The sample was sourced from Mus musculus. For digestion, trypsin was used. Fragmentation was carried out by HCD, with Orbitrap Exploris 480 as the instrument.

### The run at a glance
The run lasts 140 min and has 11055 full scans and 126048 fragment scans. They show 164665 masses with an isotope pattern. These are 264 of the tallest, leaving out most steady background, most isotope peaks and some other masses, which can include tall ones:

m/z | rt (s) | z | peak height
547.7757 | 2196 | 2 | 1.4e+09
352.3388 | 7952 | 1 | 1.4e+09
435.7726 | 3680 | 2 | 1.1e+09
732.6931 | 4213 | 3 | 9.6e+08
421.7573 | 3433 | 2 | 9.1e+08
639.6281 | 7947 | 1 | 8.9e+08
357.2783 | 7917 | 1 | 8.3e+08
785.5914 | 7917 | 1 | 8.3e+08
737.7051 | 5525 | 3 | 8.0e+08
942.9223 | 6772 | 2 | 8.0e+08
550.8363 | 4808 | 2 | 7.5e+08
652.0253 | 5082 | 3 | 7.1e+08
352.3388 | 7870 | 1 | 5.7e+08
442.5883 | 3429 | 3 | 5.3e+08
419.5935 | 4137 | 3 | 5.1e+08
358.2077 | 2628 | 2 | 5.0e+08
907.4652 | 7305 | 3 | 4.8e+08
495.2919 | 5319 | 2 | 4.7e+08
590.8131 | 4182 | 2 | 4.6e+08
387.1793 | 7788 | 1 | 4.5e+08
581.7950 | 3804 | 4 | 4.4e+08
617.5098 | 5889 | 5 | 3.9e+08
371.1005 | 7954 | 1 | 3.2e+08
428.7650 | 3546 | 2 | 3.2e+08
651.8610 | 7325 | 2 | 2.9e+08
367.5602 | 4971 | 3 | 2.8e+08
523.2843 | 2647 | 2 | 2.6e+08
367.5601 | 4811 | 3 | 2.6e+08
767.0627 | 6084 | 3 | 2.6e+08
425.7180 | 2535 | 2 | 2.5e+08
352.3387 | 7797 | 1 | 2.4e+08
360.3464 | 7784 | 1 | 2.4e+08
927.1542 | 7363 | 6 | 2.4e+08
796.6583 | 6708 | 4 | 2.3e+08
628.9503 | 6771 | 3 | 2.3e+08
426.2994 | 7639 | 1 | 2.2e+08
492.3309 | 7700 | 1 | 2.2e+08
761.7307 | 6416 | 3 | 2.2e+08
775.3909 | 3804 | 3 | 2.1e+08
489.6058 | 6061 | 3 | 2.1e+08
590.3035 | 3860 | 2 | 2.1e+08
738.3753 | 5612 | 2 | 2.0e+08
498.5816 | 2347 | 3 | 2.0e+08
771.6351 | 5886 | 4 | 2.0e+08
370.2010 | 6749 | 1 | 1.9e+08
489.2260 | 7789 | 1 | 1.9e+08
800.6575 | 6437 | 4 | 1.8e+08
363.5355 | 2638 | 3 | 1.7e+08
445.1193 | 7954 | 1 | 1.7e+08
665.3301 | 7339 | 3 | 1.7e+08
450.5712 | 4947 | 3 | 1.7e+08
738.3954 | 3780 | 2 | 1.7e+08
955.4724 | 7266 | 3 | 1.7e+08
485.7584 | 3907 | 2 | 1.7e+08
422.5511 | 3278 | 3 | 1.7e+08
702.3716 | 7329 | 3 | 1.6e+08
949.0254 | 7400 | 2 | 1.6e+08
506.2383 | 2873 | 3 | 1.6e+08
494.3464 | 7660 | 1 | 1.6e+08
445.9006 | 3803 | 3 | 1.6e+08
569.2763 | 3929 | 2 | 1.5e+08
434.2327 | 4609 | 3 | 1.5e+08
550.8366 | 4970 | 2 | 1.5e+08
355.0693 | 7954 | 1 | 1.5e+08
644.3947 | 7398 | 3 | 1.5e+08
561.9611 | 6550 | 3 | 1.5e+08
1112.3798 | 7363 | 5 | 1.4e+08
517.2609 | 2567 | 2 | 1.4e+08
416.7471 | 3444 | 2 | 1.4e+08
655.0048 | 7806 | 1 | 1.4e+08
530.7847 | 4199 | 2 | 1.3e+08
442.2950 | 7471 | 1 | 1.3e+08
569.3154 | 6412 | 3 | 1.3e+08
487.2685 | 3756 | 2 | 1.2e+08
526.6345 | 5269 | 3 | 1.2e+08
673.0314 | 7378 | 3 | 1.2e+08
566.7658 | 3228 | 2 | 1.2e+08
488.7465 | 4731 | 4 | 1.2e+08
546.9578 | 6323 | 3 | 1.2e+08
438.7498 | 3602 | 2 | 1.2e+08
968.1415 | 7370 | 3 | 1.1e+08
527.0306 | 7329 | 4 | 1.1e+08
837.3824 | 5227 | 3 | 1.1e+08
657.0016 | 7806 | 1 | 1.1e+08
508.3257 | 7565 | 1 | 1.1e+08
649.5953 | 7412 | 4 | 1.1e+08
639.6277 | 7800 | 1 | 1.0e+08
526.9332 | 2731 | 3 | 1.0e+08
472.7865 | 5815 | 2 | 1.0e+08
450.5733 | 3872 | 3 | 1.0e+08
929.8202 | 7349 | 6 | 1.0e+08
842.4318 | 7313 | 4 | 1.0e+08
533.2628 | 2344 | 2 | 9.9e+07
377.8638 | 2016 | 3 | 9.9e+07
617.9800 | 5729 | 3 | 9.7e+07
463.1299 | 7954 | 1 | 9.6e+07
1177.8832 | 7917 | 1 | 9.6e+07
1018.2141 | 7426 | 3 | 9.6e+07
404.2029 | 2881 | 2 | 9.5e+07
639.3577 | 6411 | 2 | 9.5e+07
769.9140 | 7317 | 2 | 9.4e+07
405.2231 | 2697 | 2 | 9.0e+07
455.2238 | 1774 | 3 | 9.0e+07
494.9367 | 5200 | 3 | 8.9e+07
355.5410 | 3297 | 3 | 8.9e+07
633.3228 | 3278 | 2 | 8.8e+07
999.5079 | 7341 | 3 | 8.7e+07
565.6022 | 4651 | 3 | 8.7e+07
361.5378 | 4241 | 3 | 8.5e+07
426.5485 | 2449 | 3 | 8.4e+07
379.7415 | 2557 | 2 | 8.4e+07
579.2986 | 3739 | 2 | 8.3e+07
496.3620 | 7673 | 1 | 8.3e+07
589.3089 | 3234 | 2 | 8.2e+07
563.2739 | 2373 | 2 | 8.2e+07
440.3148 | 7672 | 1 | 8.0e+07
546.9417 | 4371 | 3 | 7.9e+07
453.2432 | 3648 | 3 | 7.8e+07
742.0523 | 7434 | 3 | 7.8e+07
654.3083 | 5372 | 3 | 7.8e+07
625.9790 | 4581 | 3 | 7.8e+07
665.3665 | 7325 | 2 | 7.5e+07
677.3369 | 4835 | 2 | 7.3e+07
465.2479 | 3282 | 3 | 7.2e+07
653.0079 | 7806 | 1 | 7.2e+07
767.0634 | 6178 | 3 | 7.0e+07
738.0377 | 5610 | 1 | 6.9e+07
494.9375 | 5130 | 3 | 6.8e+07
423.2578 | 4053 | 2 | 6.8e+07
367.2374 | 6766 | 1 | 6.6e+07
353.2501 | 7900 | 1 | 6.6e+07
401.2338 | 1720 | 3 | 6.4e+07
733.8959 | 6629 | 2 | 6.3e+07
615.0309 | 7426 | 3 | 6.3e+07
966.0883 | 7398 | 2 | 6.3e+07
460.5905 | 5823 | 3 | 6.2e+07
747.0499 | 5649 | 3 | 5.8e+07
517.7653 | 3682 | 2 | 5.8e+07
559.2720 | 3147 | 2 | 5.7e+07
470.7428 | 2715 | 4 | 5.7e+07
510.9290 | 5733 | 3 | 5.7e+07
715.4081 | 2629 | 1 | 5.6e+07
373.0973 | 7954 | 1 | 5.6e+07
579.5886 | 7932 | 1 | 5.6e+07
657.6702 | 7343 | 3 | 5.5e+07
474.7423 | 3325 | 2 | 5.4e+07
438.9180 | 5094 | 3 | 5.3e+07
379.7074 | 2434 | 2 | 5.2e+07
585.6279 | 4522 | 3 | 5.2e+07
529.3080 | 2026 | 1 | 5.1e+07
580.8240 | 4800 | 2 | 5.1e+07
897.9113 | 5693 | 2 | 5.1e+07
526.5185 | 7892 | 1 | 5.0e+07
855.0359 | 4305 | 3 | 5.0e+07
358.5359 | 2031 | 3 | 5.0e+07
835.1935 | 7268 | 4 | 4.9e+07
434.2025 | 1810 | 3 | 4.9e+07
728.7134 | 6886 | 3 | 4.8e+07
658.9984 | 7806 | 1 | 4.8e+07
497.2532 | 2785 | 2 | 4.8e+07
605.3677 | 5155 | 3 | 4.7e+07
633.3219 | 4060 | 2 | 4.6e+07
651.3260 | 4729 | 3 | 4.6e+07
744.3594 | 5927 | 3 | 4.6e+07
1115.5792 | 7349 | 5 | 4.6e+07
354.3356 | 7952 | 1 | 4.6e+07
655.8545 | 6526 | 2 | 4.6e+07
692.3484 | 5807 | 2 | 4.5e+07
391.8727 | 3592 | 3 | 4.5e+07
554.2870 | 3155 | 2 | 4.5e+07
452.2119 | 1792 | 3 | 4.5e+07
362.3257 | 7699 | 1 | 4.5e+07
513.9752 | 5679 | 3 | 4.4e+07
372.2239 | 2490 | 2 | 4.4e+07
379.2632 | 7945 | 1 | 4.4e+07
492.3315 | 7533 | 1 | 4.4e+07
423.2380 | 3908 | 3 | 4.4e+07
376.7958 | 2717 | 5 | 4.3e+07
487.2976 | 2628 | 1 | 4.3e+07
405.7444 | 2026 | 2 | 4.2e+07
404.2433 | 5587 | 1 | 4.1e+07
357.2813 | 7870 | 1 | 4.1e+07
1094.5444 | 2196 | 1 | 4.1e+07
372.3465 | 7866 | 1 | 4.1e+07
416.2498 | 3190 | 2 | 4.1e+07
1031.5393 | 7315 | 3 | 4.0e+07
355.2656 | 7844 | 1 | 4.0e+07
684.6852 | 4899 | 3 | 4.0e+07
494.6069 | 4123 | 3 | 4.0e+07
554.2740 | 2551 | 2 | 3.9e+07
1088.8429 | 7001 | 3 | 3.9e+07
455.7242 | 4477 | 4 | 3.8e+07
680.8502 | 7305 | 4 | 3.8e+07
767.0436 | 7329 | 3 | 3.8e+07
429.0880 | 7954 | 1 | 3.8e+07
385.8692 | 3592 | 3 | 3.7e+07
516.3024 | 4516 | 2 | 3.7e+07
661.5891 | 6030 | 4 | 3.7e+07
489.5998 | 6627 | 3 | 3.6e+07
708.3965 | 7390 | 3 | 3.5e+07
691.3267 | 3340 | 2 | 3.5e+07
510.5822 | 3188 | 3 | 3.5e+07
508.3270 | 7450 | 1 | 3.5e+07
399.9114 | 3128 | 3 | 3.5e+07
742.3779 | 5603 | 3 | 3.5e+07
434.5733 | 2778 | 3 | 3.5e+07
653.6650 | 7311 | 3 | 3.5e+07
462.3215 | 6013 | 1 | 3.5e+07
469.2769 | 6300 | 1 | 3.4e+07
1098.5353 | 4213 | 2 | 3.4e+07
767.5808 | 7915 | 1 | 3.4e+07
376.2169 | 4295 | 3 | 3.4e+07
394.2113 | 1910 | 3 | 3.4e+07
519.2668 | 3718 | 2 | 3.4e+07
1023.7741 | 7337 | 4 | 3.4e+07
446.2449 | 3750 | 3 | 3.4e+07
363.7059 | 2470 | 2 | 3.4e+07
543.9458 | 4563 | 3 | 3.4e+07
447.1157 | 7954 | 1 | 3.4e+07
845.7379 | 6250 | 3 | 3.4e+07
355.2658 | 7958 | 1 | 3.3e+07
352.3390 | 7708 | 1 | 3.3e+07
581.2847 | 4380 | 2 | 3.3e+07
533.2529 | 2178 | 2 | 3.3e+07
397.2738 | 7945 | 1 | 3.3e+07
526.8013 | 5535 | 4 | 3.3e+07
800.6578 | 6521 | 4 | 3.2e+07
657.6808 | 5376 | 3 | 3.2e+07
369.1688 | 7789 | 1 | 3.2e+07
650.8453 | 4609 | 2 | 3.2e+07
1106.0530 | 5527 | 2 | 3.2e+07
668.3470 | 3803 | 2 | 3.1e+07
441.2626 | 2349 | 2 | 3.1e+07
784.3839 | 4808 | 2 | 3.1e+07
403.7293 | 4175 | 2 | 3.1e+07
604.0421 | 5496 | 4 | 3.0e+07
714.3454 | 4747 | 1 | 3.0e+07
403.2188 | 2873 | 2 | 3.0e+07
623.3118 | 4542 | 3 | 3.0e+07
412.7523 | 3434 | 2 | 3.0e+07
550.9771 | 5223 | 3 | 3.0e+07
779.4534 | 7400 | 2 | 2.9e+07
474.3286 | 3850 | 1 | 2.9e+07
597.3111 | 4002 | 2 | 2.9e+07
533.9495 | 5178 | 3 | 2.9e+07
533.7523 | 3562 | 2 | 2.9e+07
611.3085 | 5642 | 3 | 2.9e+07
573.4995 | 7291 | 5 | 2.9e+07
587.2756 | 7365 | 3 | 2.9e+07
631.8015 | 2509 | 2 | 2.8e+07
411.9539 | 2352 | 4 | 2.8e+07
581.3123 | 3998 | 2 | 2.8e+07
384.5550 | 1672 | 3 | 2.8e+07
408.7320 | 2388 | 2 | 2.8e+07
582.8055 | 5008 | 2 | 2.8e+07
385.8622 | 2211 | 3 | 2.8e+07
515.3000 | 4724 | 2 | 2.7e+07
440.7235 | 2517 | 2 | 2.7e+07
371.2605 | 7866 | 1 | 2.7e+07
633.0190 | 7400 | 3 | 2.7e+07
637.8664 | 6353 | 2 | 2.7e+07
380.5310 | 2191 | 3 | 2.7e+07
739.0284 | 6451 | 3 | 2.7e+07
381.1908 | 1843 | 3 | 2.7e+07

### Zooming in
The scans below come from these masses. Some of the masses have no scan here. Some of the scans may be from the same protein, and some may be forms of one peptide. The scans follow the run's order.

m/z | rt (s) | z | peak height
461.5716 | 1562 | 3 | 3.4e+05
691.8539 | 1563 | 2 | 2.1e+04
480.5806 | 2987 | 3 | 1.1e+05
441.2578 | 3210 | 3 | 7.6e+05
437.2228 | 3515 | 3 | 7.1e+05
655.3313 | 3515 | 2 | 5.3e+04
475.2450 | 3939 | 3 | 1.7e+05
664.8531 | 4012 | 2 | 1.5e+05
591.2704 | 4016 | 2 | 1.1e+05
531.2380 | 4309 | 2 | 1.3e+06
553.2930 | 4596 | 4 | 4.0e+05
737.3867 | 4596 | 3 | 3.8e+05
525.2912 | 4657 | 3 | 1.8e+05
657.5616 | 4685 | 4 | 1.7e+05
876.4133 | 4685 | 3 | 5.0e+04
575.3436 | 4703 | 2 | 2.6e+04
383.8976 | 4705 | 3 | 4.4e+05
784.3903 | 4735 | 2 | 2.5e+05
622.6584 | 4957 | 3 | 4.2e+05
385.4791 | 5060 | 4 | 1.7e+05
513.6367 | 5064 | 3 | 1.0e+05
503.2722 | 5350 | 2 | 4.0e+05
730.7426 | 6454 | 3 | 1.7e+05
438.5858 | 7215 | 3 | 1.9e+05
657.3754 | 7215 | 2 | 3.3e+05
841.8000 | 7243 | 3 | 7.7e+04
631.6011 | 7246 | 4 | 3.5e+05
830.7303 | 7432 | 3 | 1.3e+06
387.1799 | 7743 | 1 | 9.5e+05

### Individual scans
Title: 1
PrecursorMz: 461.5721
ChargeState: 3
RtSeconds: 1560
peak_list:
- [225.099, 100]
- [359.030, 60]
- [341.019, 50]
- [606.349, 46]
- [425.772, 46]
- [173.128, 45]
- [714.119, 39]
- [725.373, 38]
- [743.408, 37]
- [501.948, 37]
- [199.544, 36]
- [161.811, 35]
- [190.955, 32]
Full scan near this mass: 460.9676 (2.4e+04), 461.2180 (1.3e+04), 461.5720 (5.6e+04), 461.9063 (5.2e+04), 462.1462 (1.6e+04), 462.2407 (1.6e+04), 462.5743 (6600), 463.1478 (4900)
Candidate sequences:
1. SHSLSQHTAISSK, probability 90%
Source protein: Nuclear pore complex protein Nup153 (Nup153, E9Q3G8)
Assigned peaks: [(606.349, "y6"), (743.408, "y7"), (225.099, "b2")]

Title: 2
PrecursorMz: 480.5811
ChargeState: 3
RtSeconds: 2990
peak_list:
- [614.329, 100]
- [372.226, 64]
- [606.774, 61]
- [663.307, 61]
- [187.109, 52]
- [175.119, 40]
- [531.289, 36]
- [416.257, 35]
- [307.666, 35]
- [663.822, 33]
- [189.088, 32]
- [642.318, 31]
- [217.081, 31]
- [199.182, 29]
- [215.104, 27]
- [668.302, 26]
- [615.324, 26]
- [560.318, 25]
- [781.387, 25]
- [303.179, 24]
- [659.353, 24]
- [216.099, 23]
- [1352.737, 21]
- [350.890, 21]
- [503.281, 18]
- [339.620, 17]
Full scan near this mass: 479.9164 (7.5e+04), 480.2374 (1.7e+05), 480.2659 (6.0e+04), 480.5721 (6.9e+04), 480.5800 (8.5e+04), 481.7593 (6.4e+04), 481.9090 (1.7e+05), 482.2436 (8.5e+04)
Candidate sequences:
1. SQVHSELQDLQR, probability 99%
Source protein: Centrosome-associated protein CEP250 (Cep250, Q60952)
Assigned peaks: [(175.119, "y1"), (303.179, "y2"), (531.289, "y4"), (659.353, "y5"), (216.099, "b2"), (668.302, "b6"), (781.387, "b7"), (642.318, "y5-NH3")]

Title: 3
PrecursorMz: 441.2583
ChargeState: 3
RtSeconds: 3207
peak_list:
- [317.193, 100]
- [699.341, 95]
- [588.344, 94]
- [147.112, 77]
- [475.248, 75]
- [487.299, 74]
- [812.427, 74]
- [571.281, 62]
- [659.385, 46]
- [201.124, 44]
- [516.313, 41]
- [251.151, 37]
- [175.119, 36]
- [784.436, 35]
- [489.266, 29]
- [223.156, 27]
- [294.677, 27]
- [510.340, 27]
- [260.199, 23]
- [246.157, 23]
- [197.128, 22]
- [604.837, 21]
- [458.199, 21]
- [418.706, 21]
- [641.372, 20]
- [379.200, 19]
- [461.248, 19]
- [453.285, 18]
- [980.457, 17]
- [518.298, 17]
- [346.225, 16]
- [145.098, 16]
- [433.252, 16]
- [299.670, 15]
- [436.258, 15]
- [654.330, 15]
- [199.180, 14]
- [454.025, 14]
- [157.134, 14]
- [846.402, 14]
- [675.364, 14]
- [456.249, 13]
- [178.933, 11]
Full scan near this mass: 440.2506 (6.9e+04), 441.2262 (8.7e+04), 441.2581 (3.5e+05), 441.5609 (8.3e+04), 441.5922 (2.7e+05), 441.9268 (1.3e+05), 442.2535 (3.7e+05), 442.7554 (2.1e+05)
Candidate sequences:
1. LARDDQIHILK, probability 99%
Source protein: Polyunsaturated fatty acid 5-lipoxygenase (Alox5, P48999)
Assigned peaks: [(147.112, "y1"), (260.199, "y2"), (510.340, "y4"), (604.837, "y10^2"), (456.249, "b4"), (571.281, "b5"), (699.341, "b6"), (812.427, "b7"), (475.248, "b8^2"), (157.134, "a2"), (784.436, "a7"), (458.199, "int(ARDD)")]

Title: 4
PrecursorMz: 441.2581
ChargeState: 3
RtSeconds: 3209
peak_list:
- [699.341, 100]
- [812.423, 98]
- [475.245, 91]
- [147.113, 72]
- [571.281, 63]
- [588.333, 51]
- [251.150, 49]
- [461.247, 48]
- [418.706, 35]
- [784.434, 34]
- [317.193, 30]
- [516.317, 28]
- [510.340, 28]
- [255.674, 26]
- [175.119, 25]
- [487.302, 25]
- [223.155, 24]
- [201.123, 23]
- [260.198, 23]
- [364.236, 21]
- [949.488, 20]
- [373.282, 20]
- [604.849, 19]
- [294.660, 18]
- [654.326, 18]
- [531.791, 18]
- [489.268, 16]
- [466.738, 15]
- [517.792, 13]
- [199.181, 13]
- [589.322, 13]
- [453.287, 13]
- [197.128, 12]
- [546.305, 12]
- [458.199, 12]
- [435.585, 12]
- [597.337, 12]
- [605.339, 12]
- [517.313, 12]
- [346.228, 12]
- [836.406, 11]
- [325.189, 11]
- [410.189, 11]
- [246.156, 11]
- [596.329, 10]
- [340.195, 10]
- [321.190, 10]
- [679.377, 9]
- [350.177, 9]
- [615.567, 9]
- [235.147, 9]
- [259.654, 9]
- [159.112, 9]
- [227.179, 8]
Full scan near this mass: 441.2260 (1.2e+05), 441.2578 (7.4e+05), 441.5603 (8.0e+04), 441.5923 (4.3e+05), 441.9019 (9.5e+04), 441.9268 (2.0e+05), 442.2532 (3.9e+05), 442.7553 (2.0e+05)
Same precursor as scan 3 and at about the same time. Shared peaks include that scan's b5, b6, b7, b8^2, y1, y2, y4 and y10^2.
Candidate sequences:
1. LARDDQIHILK, probability 99%
Source protein: Polyunsaturated fatty acid 5-lipoxygenase (Alox5, P48999)
Assigned peaks: [(147.113, "y1"), (260.198, "y2"), (373.282, "y3"), (510.340, "y4"), (255.674, "y4^2"), (604.849, "y10^2"), (571.281, "b5"), (699.341, "b6"), (350.177, "b6^2"), (812.423, "b7"), (949.488, "b8"), (475.245, "b8^2"), (531.791, "b9^2"), (588.333, "b10^2"), (596.329, "y10-NH3^2"), (466.738, "b8-NH3^2"), (784.434, "a7"), (435.585, "parent-NH3^3"), (223.155, "int(IH-CO)"), (251.150, "int(IH)"), (364.236, "int(IHI)"), (458.199, "int(ARDD)")]

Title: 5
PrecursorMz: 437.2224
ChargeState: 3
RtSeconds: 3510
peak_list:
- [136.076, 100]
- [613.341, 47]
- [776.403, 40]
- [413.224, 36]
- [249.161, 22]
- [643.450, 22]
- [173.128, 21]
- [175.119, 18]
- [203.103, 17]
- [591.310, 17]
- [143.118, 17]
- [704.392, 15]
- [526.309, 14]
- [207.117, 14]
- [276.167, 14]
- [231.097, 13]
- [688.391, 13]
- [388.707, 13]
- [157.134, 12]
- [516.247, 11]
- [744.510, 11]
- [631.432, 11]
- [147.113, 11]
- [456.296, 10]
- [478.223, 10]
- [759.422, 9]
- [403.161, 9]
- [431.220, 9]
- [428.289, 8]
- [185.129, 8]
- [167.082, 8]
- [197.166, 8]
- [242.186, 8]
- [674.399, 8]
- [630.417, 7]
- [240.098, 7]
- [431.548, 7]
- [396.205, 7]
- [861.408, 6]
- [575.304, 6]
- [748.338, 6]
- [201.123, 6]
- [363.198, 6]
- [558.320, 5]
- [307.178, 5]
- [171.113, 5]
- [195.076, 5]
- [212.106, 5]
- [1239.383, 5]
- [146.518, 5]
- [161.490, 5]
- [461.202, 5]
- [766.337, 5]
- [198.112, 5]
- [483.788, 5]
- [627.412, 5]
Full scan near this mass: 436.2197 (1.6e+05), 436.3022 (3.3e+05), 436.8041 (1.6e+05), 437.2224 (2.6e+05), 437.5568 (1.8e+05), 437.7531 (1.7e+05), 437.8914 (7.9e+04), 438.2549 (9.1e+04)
Candidate sequences:
1. QEYIYSIHTR, probability 99%
Source protein: Epididymis-specific alpha-mannosidase (Man2b2, O54782)
Assigned peaks: [(175.119, "y1"), (276.167, "y2"), (413.224, "y3"), (207.117, "y3^2"), (526.309, "y4"), (613.341, "y5"), (307.178, "y5^2"), (776.403, "y6"), (388.707, "y6^2"), (591.310, "y9^2"), (396.205, "y3-NH3"), (198.112, "y3-H2O^2"), (240.098, "b2-H2O"), (403.161, "b3-H2O"), (516.247, "b4-H2O"), (766.337, "b6-H2O"), (431.220, "parent-H2O^3"), (431.548, "parent-NH3^3"), (173.128, "int(SI-CO)"), (201.123, "int(SI)"), (136.076, "Imm-Y")]

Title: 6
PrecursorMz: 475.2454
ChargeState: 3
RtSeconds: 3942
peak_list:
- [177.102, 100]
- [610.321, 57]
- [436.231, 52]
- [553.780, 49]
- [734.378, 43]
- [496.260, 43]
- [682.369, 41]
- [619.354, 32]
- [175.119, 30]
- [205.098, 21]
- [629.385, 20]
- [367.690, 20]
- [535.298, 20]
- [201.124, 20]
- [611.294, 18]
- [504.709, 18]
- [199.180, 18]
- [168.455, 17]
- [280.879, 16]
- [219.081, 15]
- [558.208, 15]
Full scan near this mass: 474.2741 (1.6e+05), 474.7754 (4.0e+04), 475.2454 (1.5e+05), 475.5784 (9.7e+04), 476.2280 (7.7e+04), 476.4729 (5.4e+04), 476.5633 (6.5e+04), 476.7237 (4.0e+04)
Candidate sequences:
1. GFLDGSLDKNTTR, probability 99%
Source protein: Cytochrome P450 20A1 (Cyp20a1, Q8BKE6)
Assigned peaks: [(175.119, "y1"), (619.354, "y5"), (734.378, "y6"), (367.690, "y6^2"), (496.260, "y9^2"), (553.780, "y10^2"), (610.321, "y11^2"), (205.098, "b2"), (177.102, "a2"), (201.124, "int(SL)")]

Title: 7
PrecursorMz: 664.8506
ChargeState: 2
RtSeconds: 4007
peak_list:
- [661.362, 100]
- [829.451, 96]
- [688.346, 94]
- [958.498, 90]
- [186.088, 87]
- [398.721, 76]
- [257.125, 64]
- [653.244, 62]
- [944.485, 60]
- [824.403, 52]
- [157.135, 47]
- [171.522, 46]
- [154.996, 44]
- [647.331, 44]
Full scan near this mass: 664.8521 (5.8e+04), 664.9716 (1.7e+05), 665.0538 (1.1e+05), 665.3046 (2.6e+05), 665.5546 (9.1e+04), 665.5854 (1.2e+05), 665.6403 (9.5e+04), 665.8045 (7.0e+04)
Candidate sequences:
1. ANAKKPWQDTLG, probability 85%
2. NAALEQENGLLR with an M+1 precursor, probability 10%
More than one sequence is compatible with the scan.
Source protein: Mitochondrial inner membrane protein OXA1L (Oxa1l, Q8BGA9)
Assigned peaks (top candidate): [(944.485, "y8"), (186.088, "b2"), (257.125, "b3"), (398.721, "b7^2")]

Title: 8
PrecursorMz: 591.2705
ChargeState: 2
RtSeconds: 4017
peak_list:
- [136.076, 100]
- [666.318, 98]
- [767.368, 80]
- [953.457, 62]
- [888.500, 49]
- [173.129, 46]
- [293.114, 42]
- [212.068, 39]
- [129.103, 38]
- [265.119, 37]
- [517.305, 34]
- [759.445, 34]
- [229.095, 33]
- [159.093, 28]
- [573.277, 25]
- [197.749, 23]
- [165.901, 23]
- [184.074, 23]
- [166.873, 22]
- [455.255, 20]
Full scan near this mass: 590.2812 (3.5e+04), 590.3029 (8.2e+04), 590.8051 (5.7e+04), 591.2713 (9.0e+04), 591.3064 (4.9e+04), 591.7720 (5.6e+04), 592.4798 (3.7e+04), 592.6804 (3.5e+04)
Candidate sequences:
1. NNWTGEFSAR, probability 90%
Source protein: BRISC and BRCA1-A complex member 2 (Babam2, Q8K3W0)
Assigned peaks: [(666.318, "y6"), (767.368, "y7"), (953.457, "y8"), (229.095, "b2"), (212.068, "b2-NH3"), (159.093, "Imm-W")]

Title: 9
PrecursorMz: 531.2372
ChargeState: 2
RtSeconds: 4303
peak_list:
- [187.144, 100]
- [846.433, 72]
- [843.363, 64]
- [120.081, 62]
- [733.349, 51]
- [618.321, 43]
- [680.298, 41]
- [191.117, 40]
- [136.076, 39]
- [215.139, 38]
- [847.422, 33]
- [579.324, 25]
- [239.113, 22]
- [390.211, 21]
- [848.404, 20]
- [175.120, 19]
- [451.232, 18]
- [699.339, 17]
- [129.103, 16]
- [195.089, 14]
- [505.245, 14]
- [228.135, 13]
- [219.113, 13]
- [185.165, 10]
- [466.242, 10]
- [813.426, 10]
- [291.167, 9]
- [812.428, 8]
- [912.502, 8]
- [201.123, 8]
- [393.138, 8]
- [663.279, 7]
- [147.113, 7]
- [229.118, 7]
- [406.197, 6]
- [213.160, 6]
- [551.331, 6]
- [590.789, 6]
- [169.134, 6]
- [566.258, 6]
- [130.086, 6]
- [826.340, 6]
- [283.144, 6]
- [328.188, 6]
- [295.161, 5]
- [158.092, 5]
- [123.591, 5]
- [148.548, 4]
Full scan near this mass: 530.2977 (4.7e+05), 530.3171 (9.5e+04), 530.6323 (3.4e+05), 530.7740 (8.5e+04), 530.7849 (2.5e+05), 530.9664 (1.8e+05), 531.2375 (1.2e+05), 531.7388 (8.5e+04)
Candidate sequences:
1. AFYNDFER, probability 99%
Source protein: Polyunsaturated fatty acid 5-lipoxygenase (Alox5, P48999)
Assigned peaks: [(175.120, "y1"), (451.232, "y3"), (566.258, "y4"), (680.298, "y5"), (843.363, "y6"), (219.113, "b2"), (158.092, "y1-NH3"), (663.279, "y5-NH3"), (826.340, "y6-NH3"), (191.117, "a2"), (393.138, "int(YND)"), (120.081, "Imm-F"), (136.076, "Imm-Y")]

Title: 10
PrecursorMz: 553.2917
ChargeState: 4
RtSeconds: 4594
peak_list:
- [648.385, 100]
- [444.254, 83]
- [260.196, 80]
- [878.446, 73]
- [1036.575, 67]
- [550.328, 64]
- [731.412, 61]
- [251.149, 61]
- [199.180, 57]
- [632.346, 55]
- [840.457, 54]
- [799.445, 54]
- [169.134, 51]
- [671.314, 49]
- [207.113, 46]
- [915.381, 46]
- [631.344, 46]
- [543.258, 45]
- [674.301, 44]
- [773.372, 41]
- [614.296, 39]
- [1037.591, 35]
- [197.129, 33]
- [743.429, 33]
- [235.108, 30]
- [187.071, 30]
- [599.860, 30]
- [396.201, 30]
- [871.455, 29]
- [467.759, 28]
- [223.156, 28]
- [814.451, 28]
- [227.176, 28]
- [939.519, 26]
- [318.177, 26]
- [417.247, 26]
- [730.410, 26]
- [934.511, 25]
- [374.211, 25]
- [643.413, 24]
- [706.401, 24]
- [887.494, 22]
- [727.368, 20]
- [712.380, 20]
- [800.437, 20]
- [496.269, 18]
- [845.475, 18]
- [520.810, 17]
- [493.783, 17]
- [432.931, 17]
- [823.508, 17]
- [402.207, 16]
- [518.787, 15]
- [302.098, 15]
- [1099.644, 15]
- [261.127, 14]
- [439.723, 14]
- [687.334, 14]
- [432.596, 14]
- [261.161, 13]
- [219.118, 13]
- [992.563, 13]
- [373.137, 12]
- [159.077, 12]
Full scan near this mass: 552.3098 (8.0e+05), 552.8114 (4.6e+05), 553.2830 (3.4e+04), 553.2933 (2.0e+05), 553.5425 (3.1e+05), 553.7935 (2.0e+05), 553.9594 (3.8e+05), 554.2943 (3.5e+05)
Candidate sequences:
1. HLYEAGEDPVLSRPATVDLK, probability 99%
Source protein: Epididymis-specific alpha-mannosidase (Man2b2, O54782)
Assigned peaks: [(260.196, "y2"), (743.429, "y7"), (493.783, "y9^2"), (1099.644, "y10"), (550.328, "y10^2"), (599.860, "y11^2"), (648.385, "y12^2"), (432.596, "y12^3"), (251.149, "b2"), (543.258, "b4"), (614.296, "b5"), (671.314, "b6"), (915.381, "b8"), (396.201, "b3-H2O"), (223.156, "a2"), (302.098, "int(GED)"), (373.137, "int(AGED)"), (432.931, "y12^3 iso1")]
Likely co-fragmented peptide: VKDTDDVPM[Oxidation]ILVGNK [z=3] - y3 318.177, y4 417.247, y6 643.413, b6 674.301, y8 887.494

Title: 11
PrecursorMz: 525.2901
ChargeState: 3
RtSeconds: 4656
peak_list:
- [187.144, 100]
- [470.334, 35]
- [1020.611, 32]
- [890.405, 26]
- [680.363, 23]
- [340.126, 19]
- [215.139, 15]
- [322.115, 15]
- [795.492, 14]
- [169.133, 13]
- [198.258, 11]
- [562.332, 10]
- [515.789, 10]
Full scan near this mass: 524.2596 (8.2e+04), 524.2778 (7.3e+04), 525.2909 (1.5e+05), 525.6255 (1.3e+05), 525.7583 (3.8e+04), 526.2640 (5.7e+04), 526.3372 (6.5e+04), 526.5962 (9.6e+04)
Candidate sequences:
1. TISDHPQPIDPLLK, probability 90%
Source protein: Cullin-associated NEDD8-dissociated protein 1 (Cand1, Q6ZQ38)
Assigned peaks: [(187.144, "y3^2"), (470.334, "y4"), (795.492, "y7"), (1020.611, "y9"), (680.363, "y12^2"), (215.139, "b2"), (322.115, "int(SDH-H2O)"), (340.126, "int(SDH)")]

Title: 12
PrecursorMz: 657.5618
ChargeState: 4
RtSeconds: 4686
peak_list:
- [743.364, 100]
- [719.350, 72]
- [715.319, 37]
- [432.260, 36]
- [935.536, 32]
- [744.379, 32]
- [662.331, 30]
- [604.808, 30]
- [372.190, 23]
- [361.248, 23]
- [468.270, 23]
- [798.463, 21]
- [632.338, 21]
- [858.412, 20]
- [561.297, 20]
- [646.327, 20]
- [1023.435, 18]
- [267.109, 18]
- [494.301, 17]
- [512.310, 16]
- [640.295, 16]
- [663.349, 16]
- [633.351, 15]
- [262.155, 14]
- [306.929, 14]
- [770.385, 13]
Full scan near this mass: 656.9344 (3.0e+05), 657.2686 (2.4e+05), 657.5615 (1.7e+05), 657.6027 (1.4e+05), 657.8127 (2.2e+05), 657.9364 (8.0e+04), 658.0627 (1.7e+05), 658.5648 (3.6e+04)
Candidate sequences:
1. GNLRPFIHSADDNFGQDPNIEDR, probability 90%
Source protein: Signal-transducing adaptor protein 1 (Stap1, Q9JM90)
Assigned peaks: [(646.327, "y5"), (743.364, "y6"), (372.190, "y6^2"), (858.412, "y7"), (798.463, "b7"), (935.536, "b8"), (468.270, "b8^2"), (604.808, "b11^2"), (662.331, "b12^2"), (719.350, "b13^2")]

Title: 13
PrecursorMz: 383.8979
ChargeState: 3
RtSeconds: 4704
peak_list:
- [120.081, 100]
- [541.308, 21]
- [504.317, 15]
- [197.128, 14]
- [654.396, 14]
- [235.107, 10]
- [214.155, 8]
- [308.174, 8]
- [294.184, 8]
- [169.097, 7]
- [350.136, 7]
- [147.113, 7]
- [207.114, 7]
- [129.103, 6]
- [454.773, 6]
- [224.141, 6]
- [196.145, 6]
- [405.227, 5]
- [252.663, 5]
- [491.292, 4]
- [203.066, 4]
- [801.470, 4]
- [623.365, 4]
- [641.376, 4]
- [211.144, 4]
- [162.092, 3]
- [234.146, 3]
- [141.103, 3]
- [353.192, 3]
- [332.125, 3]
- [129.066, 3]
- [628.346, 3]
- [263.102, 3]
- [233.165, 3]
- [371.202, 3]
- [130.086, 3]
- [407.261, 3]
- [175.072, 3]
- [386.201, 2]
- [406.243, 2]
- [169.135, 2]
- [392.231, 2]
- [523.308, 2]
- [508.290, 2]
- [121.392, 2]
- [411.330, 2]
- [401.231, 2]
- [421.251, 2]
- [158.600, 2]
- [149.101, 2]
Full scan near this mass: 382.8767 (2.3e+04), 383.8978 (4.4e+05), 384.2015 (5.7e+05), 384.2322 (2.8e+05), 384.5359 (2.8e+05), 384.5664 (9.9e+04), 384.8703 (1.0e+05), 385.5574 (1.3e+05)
Candidate sequences:
1. QLPAVHPLFK, probability 99%
Source protein: Polyunsaturated fatty acid 5-lipoxygenase (Alox5, P48999)
Assigned peaks: [(147.113, "y1"), (294.184, "y2"), (407.261, "y3"), (504.317, "y4"), (252.663, "y4^2"), (641.376, "y5"), (406.243, "y7^2"), (454.773, "y8^2"), (129.103, "y1-H2O"), (130.086, "y1-NH3"), (224.141, "b2-H2O"), (392.231, "b4-H2O"), (491.292, "b5-H2O"), (628.346, "b6-H2O"), (214.155, "a2"), (141.103, "int(PA-CO)"), (169.097, "int(PA)"), (211.144, "int(LP)"), (308.174, "int(AVH)"), (405.227, "int(PAVH)"), (120.081, "Imm-F")]
Likely co-fragmented peptide: FSDFLGLHSK [z=3] - y2 234.146, b2 235.107, b3 350.136, y3 371.202, y5 541.308, y6 654.396

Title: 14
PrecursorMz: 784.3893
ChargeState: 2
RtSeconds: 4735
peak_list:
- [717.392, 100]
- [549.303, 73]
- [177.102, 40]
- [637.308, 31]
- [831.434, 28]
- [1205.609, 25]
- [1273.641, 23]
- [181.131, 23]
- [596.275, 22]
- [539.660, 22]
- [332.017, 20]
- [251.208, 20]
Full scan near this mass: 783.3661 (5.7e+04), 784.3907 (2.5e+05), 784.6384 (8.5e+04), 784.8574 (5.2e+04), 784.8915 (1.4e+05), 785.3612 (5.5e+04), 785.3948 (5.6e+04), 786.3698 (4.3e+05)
Candidate sequences:
1. GFGTSSSLNPAPSAFK, probability 90%
Source protein: Nuclear pore complex protein Nup153 (Nup153, E9Q3G8)
Assigned peaks: [(549.303, "y5"), (717.392, "y7"), (831.434, "y8"), (1205.609, "y12"), (177.102, "a2")]

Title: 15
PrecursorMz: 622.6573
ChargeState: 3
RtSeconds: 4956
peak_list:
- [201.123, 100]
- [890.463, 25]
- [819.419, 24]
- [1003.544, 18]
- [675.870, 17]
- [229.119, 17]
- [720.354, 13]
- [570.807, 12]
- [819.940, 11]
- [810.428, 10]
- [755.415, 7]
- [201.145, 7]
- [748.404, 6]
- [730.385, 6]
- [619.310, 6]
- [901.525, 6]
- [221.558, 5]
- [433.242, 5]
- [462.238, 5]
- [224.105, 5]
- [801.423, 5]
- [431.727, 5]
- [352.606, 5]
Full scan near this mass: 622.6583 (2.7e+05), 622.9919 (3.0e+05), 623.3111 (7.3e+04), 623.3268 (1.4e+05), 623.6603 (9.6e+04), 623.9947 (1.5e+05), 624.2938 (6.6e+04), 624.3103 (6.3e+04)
Candidate sequences:
1. DIESAPLHIAVTGETGAGK, probability 99%
Source protein: T-cell-specific guanine nucleotide triphosphate-binding protein 1 (Tgtp1, Q62293)
Assigned peaks: [(433.242, "y5"), (619.310, "y7"), (720.354, "y8"), (819.419, "y9"), (890.463, "y10"), (1003.544, "y11"), (570.807, "y12^2"), (675.870, "y14^2"), (229.119, "b2"), (801.423, "y9-H2O"), (810.428, "y17-H2O^2"), (201.123, "a2")]

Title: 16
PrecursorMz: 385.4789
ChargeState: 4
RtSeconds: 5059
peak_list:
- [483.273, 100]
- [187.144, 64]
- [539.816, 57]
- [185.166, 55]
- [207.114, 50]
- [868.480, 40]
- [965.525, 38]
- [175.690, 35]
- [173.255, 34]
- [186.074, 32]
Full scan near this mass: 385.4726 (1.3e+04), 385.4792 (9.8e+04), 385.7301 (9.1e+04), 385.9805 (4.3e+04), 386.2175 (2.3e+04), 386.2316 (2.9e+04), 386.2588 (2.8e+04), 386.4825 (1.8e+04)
Candidate sequences:
1. FTLVLPKEEVHVK, probability 90%
Source protein: Signal-transducing adaptor protein 1 (Stap1, Q9JM90)
Assigned peaks: [(868.480, "y7"), (965.525, "y8"), (483.273, "y8^2"), (539.816, "y9^2")]

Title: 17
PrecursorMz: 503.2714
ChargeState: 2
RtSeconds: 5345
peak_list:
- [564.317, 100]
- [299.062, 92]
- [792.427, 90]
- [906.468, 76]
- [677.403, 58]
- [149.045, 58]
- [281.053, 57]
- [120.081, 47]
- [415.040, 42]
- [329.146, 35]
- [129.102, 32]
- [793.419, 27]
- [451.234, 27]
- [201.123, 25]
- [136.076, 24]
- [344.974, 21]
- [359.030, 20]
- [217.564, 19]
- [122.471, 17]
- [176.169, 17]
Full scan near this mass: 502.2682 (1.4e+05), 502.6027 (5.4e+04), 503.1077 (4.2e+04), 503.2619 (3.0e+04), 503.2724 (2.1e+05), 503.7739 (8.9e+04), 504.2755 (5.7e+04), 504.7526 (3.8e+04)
Candidate sequences:
1. VNDLIEFR, probability 99%
Source protein: Dynein axonemal heavy chain 5 (Dnah5, Q8VHE6)
Assigned peaks: [(451.234, "y3"), (564.317, "y4"), (677.403, "y5"), (792.427, "y6"), (906.468, "y7"), (329.146, "b3"), (120.081, "Imm-F")]

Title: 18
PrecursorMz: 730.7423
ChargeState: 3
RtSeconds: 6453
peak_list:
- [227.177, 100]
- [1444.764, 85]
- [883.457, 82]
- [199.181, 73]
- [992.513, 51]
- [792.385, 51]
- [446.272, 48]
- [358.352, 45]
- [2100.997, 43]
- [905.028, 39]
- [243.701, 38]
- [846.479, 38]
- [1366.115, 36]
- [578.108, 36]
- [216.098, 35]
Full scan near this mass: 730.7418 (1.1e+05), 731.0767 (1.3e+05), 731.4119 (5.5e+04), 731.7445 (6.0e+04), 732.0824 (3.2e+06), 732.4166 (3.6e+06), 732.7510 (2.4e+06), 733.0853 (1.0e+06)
Candidate sequences:
1. ILVVPSHPELLLSSSGDGTLR, probability 90%
Source protein: tRNA (guanine-N(7)-)-methyltransferase non-catalytic subunit WDR4 (Wdr4, Q9EP82)
Assigned peaks: [(446.272, "y4"), (792.385, "y8"), (1444.764, "y14"), (883.457, "y17^2"), (227.177, "b2"), (199.181, "a2")]

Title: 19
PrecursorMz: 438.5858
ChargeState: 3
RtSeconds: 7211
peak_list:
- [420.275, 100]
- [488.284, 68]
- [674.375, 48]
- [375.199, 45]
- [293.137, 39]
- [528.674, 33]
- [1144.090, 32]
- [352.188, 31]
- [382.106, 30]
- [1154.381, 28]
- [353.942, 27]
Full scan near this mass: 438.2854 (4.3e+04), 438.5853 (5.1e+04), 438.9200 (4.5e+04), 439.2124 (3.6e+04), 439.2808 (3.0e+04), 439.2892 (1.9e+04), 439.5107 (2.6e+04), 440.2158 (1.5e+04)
Candidate sequences:
1. NLEAIVSVIAER, probability 90%
Source protein: Polyunsaturated fatty acid 5-lipoxygenase (Alox5, P48999)
Assigned peaks: [(375.199, "y3"), (488.284, "y4"), (674.375, "y6")]

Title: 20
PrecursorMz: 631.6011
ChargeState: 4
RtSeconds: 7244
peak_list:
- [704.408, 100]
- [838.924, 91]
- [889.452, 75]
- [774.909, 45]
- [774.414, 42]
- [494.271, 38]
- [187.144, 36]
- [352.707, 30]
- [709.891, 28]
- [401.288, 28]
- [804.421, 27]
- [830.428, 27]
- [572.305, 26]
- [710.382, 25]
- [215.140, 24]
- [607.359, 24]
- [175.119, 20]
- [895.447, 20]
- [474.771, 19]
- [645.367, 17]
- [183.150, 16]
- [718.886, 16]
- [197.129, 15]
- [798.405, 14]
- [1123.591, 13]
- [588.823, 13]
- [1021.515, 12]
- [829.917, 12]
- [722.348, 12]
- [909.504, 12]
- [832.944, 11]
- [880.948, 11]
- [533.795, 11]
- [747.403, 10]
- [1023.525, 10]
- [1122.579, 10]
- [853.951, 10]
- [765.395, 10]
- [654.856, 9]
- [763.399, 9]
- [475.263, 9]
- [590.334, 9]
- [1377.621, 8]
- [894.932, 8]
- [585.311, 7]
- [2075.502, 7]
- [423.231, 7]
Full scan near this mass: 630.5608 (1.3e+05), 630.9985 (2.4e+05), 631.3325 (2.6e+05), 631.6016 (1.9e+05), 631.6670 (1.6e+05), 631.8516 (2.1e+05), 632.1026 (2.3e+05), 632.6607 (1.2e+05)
Candidate sequences:
1. KGSALDPEPQVKLEDVLPLAFTR, probability 99%
Source protein: Heterochromatin protein 1-binding protein 3 (Hp1bp3, Q3TEA8)
Assigned peaks: [(175.119, "y1"), (423.231, "y3"), (494.271, "y4"), (607.359, "y5"), (704.408, "y6"), (352.707, "y6^2"), (572.305, "b6"), (798.405, "b8"), (895.447, "b9"), (1023.525, "b10"), (1122.579, "b11"), (804.421, "b15^2"), (853.951, "b16^2"), (590.334, "y5-NH3"), (1123.591, "b11 iso1")]

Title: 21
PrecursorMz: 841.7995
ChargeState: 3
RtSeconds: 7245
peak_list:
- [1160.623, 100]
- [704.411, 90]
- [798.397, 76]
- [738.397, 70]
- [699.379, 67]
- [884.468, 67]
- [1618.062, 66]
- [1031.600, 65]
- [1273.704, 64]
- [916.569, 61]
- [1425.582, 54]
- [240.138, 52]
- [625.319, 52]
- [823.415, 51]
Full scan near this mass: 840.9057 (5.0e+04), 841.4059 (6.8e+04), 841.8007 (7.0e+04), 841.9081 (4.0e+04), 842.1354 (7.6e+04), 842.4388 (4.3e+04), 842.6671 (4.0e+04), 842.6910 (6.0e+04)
Candidate sequences:
1. KGSALDPEPQVKLEDVLPLAFTR, probability 90%
Source protein: Heterochromatin protein 1-binding protein 3 (Hp1bp3, Q3TEA8)
Assigned peaks: [(704.411, "y6"), (916.569, "y8"), (1031.600, "y9"), (1160.623, "y10"), (1273.704, "y11"), (798.397, "b8"), (738.397, "b14-NH3^2")]

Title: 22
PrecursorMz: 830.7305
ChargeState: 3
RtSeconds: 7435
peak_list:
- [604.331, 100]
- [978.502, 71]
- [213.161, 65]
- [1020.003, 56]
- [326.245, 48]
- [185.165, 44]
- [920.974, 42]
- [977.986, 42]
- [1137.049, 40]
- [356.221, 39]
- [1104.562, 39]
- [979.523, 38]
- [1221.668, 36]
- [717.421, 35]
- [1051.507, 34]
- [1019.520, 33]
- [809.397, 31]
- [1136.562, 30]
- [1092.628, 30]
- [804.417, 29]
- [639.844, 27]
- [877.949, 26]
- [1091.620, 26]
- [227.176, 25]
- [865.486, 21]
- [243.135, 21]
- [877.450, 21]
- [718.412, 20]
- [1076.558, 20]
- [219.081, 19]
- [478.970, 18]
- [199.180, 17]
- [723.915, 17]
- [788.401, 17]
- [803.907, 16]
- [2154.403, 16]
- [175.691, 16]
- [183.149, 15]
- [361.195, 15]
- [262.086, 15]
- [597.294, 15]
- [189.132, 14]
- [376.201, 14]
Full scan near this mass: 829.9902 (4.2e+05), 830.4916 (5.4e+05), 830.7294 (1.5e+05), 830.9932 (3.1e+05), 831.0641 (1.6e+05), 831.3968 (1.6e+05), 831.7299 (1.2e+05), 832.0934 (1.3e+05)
Candidate sequences:
1. AM[Oxidation]GIM[Oxidation]NSFVNDIFERIASEASR, probability 90%
Source protein: Histone H2B type 1-F/J/L (H2bc7, P10853) (or a close relative)
Assigned peaks: [(639.844, "y11^2"), (803.907, "y14^2"), (877.450, "y15^2"), (920.974, "y16^2"), (977.986, "y17^2"), (1051.507, "y18^2"), (1136.562, "y20^2"), (219.081, "b2"), (1104.562, "y20-CH4SO^2"), (809.397, "parent-CH4SO^3"), (877.949, "y15^2 iso1")]
Likely co-fragmented peptide: LVLLELNFLPTTGTK [z=2] - b2 213.161, b3 326.245, y6 604.331, y7 717.421, y10 1091.620

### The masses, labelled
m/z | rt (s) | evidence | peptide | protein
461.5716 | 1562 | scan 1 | SHSLSQHTAISSK | Nup153
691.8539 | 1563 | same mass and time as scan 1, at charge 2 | SHSLSQHTAISSK | Nup153
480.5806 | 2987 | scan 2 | SQVHSELQDLQR | Cep250
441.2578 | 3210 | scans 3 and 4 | LARDDQIHILK | Alox5
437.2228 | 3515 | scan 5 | QEYIYSIHTR | Man2b2
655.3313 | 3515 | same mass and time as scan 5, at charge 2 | QEYIYSIHTR | Man2b2
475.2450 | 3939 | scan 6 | GFLDGSLDKNTTR | Cyp20a1
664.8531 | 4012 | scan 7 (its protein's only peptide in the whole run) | ANAKKPWQDTLG | Oxa1l (rests on one peptide)
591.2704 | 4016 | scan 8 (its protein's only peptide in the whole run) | NNWTGEFSAR | Babam2 (rests on one peptide)
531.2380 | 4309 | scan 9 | AFYNDFER | Alox5
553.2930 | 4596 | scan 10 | HLYEAGEDPVLSRPATVDLK | Man2b2
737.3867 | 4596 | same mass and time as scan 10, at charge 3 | HLYEAGEDPVLSRPATVDLK | Man2b2
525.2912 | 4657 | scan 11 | TISDHPQPIDPLLK | Cand1
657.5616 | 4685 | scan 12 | GNLRPFIHSADDNFGQDPNIEDR | Stap1
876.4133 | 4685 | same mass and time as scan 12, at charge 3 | GNLRPFIHSADDNFGQDPNIEDR | Stap1
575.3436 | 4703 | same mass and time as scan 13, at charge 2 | QLPAVHPLFK | Alox5
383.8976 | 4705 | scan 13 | QLPAVHPLFK | Alox5
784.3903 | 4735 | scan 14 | GFGTSSSLNPAPSAFK | Nup153
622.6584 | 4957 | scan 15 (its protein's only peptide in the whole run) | DIESAPLHIAVTGETGAGK | Tgtp1 (rests on one peptide)
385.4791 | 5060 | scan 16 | FTLVLPKEEVHVK | Stap1
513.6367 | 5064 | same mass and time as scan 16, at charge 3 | FTLVLPKEEVHVK | Stap1
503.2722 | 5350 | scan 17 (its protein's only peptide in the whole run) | VNDLIEFR | Dnah5 (rests on one peptide)
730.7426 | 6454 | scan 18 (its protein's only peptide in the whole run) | ILVVPSHPELLLSSSGDGTLR | Wdr4 (rests on one peptide)
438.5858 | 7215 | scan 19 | NLEAIVSVIAER | Alox5
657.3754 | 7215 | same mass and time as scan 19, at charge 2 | NLEAIVSVIAER | Alox5
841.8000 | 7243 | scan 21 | KGSALDPEPQVKLEDVLPLAFTR | Hp1bp3
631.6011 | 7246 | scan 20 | KGSALDPEPQVKLEDVLPLAFTR | Hp1bp3
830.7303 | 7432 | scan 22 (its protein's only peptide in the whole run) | AM[Oxidation]GIM[Oxidation]NSFVNDIFERIASEASR | H2bc7 (or a close relative) (rests on one peptide)
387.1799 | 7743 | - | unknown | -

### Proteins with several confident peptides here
- Scans 1 and 14: 2 peptides of Nuclear pore complex protein Nup153 (Nup153, E9Q3G8). These scans cover residues 216-228 and 878-893 of its 1462 residues.
- Scans 3, 4, 9, 13 and 19: 4 peptides of Polyunsaturated fatty acid 5-lipoxygenase (Alox5, P48999). These scans cover residues 41-48, 119-129, 386-395 and 641-652 of its 674 residues.
- Scans 5 and 10: 2 peptides of Epididymis-specific alpha-mannosidase (Man2b2, O54782). These scans cover residues 686-695 and 929-948 of its 1018 residues.
- Scans 12 and 16: 2 peptides of Signal-transducing adaptor protein 1 (Stap1, Q9JM90). These scans cover residues 90-102 and 264-286 of its 297 residues.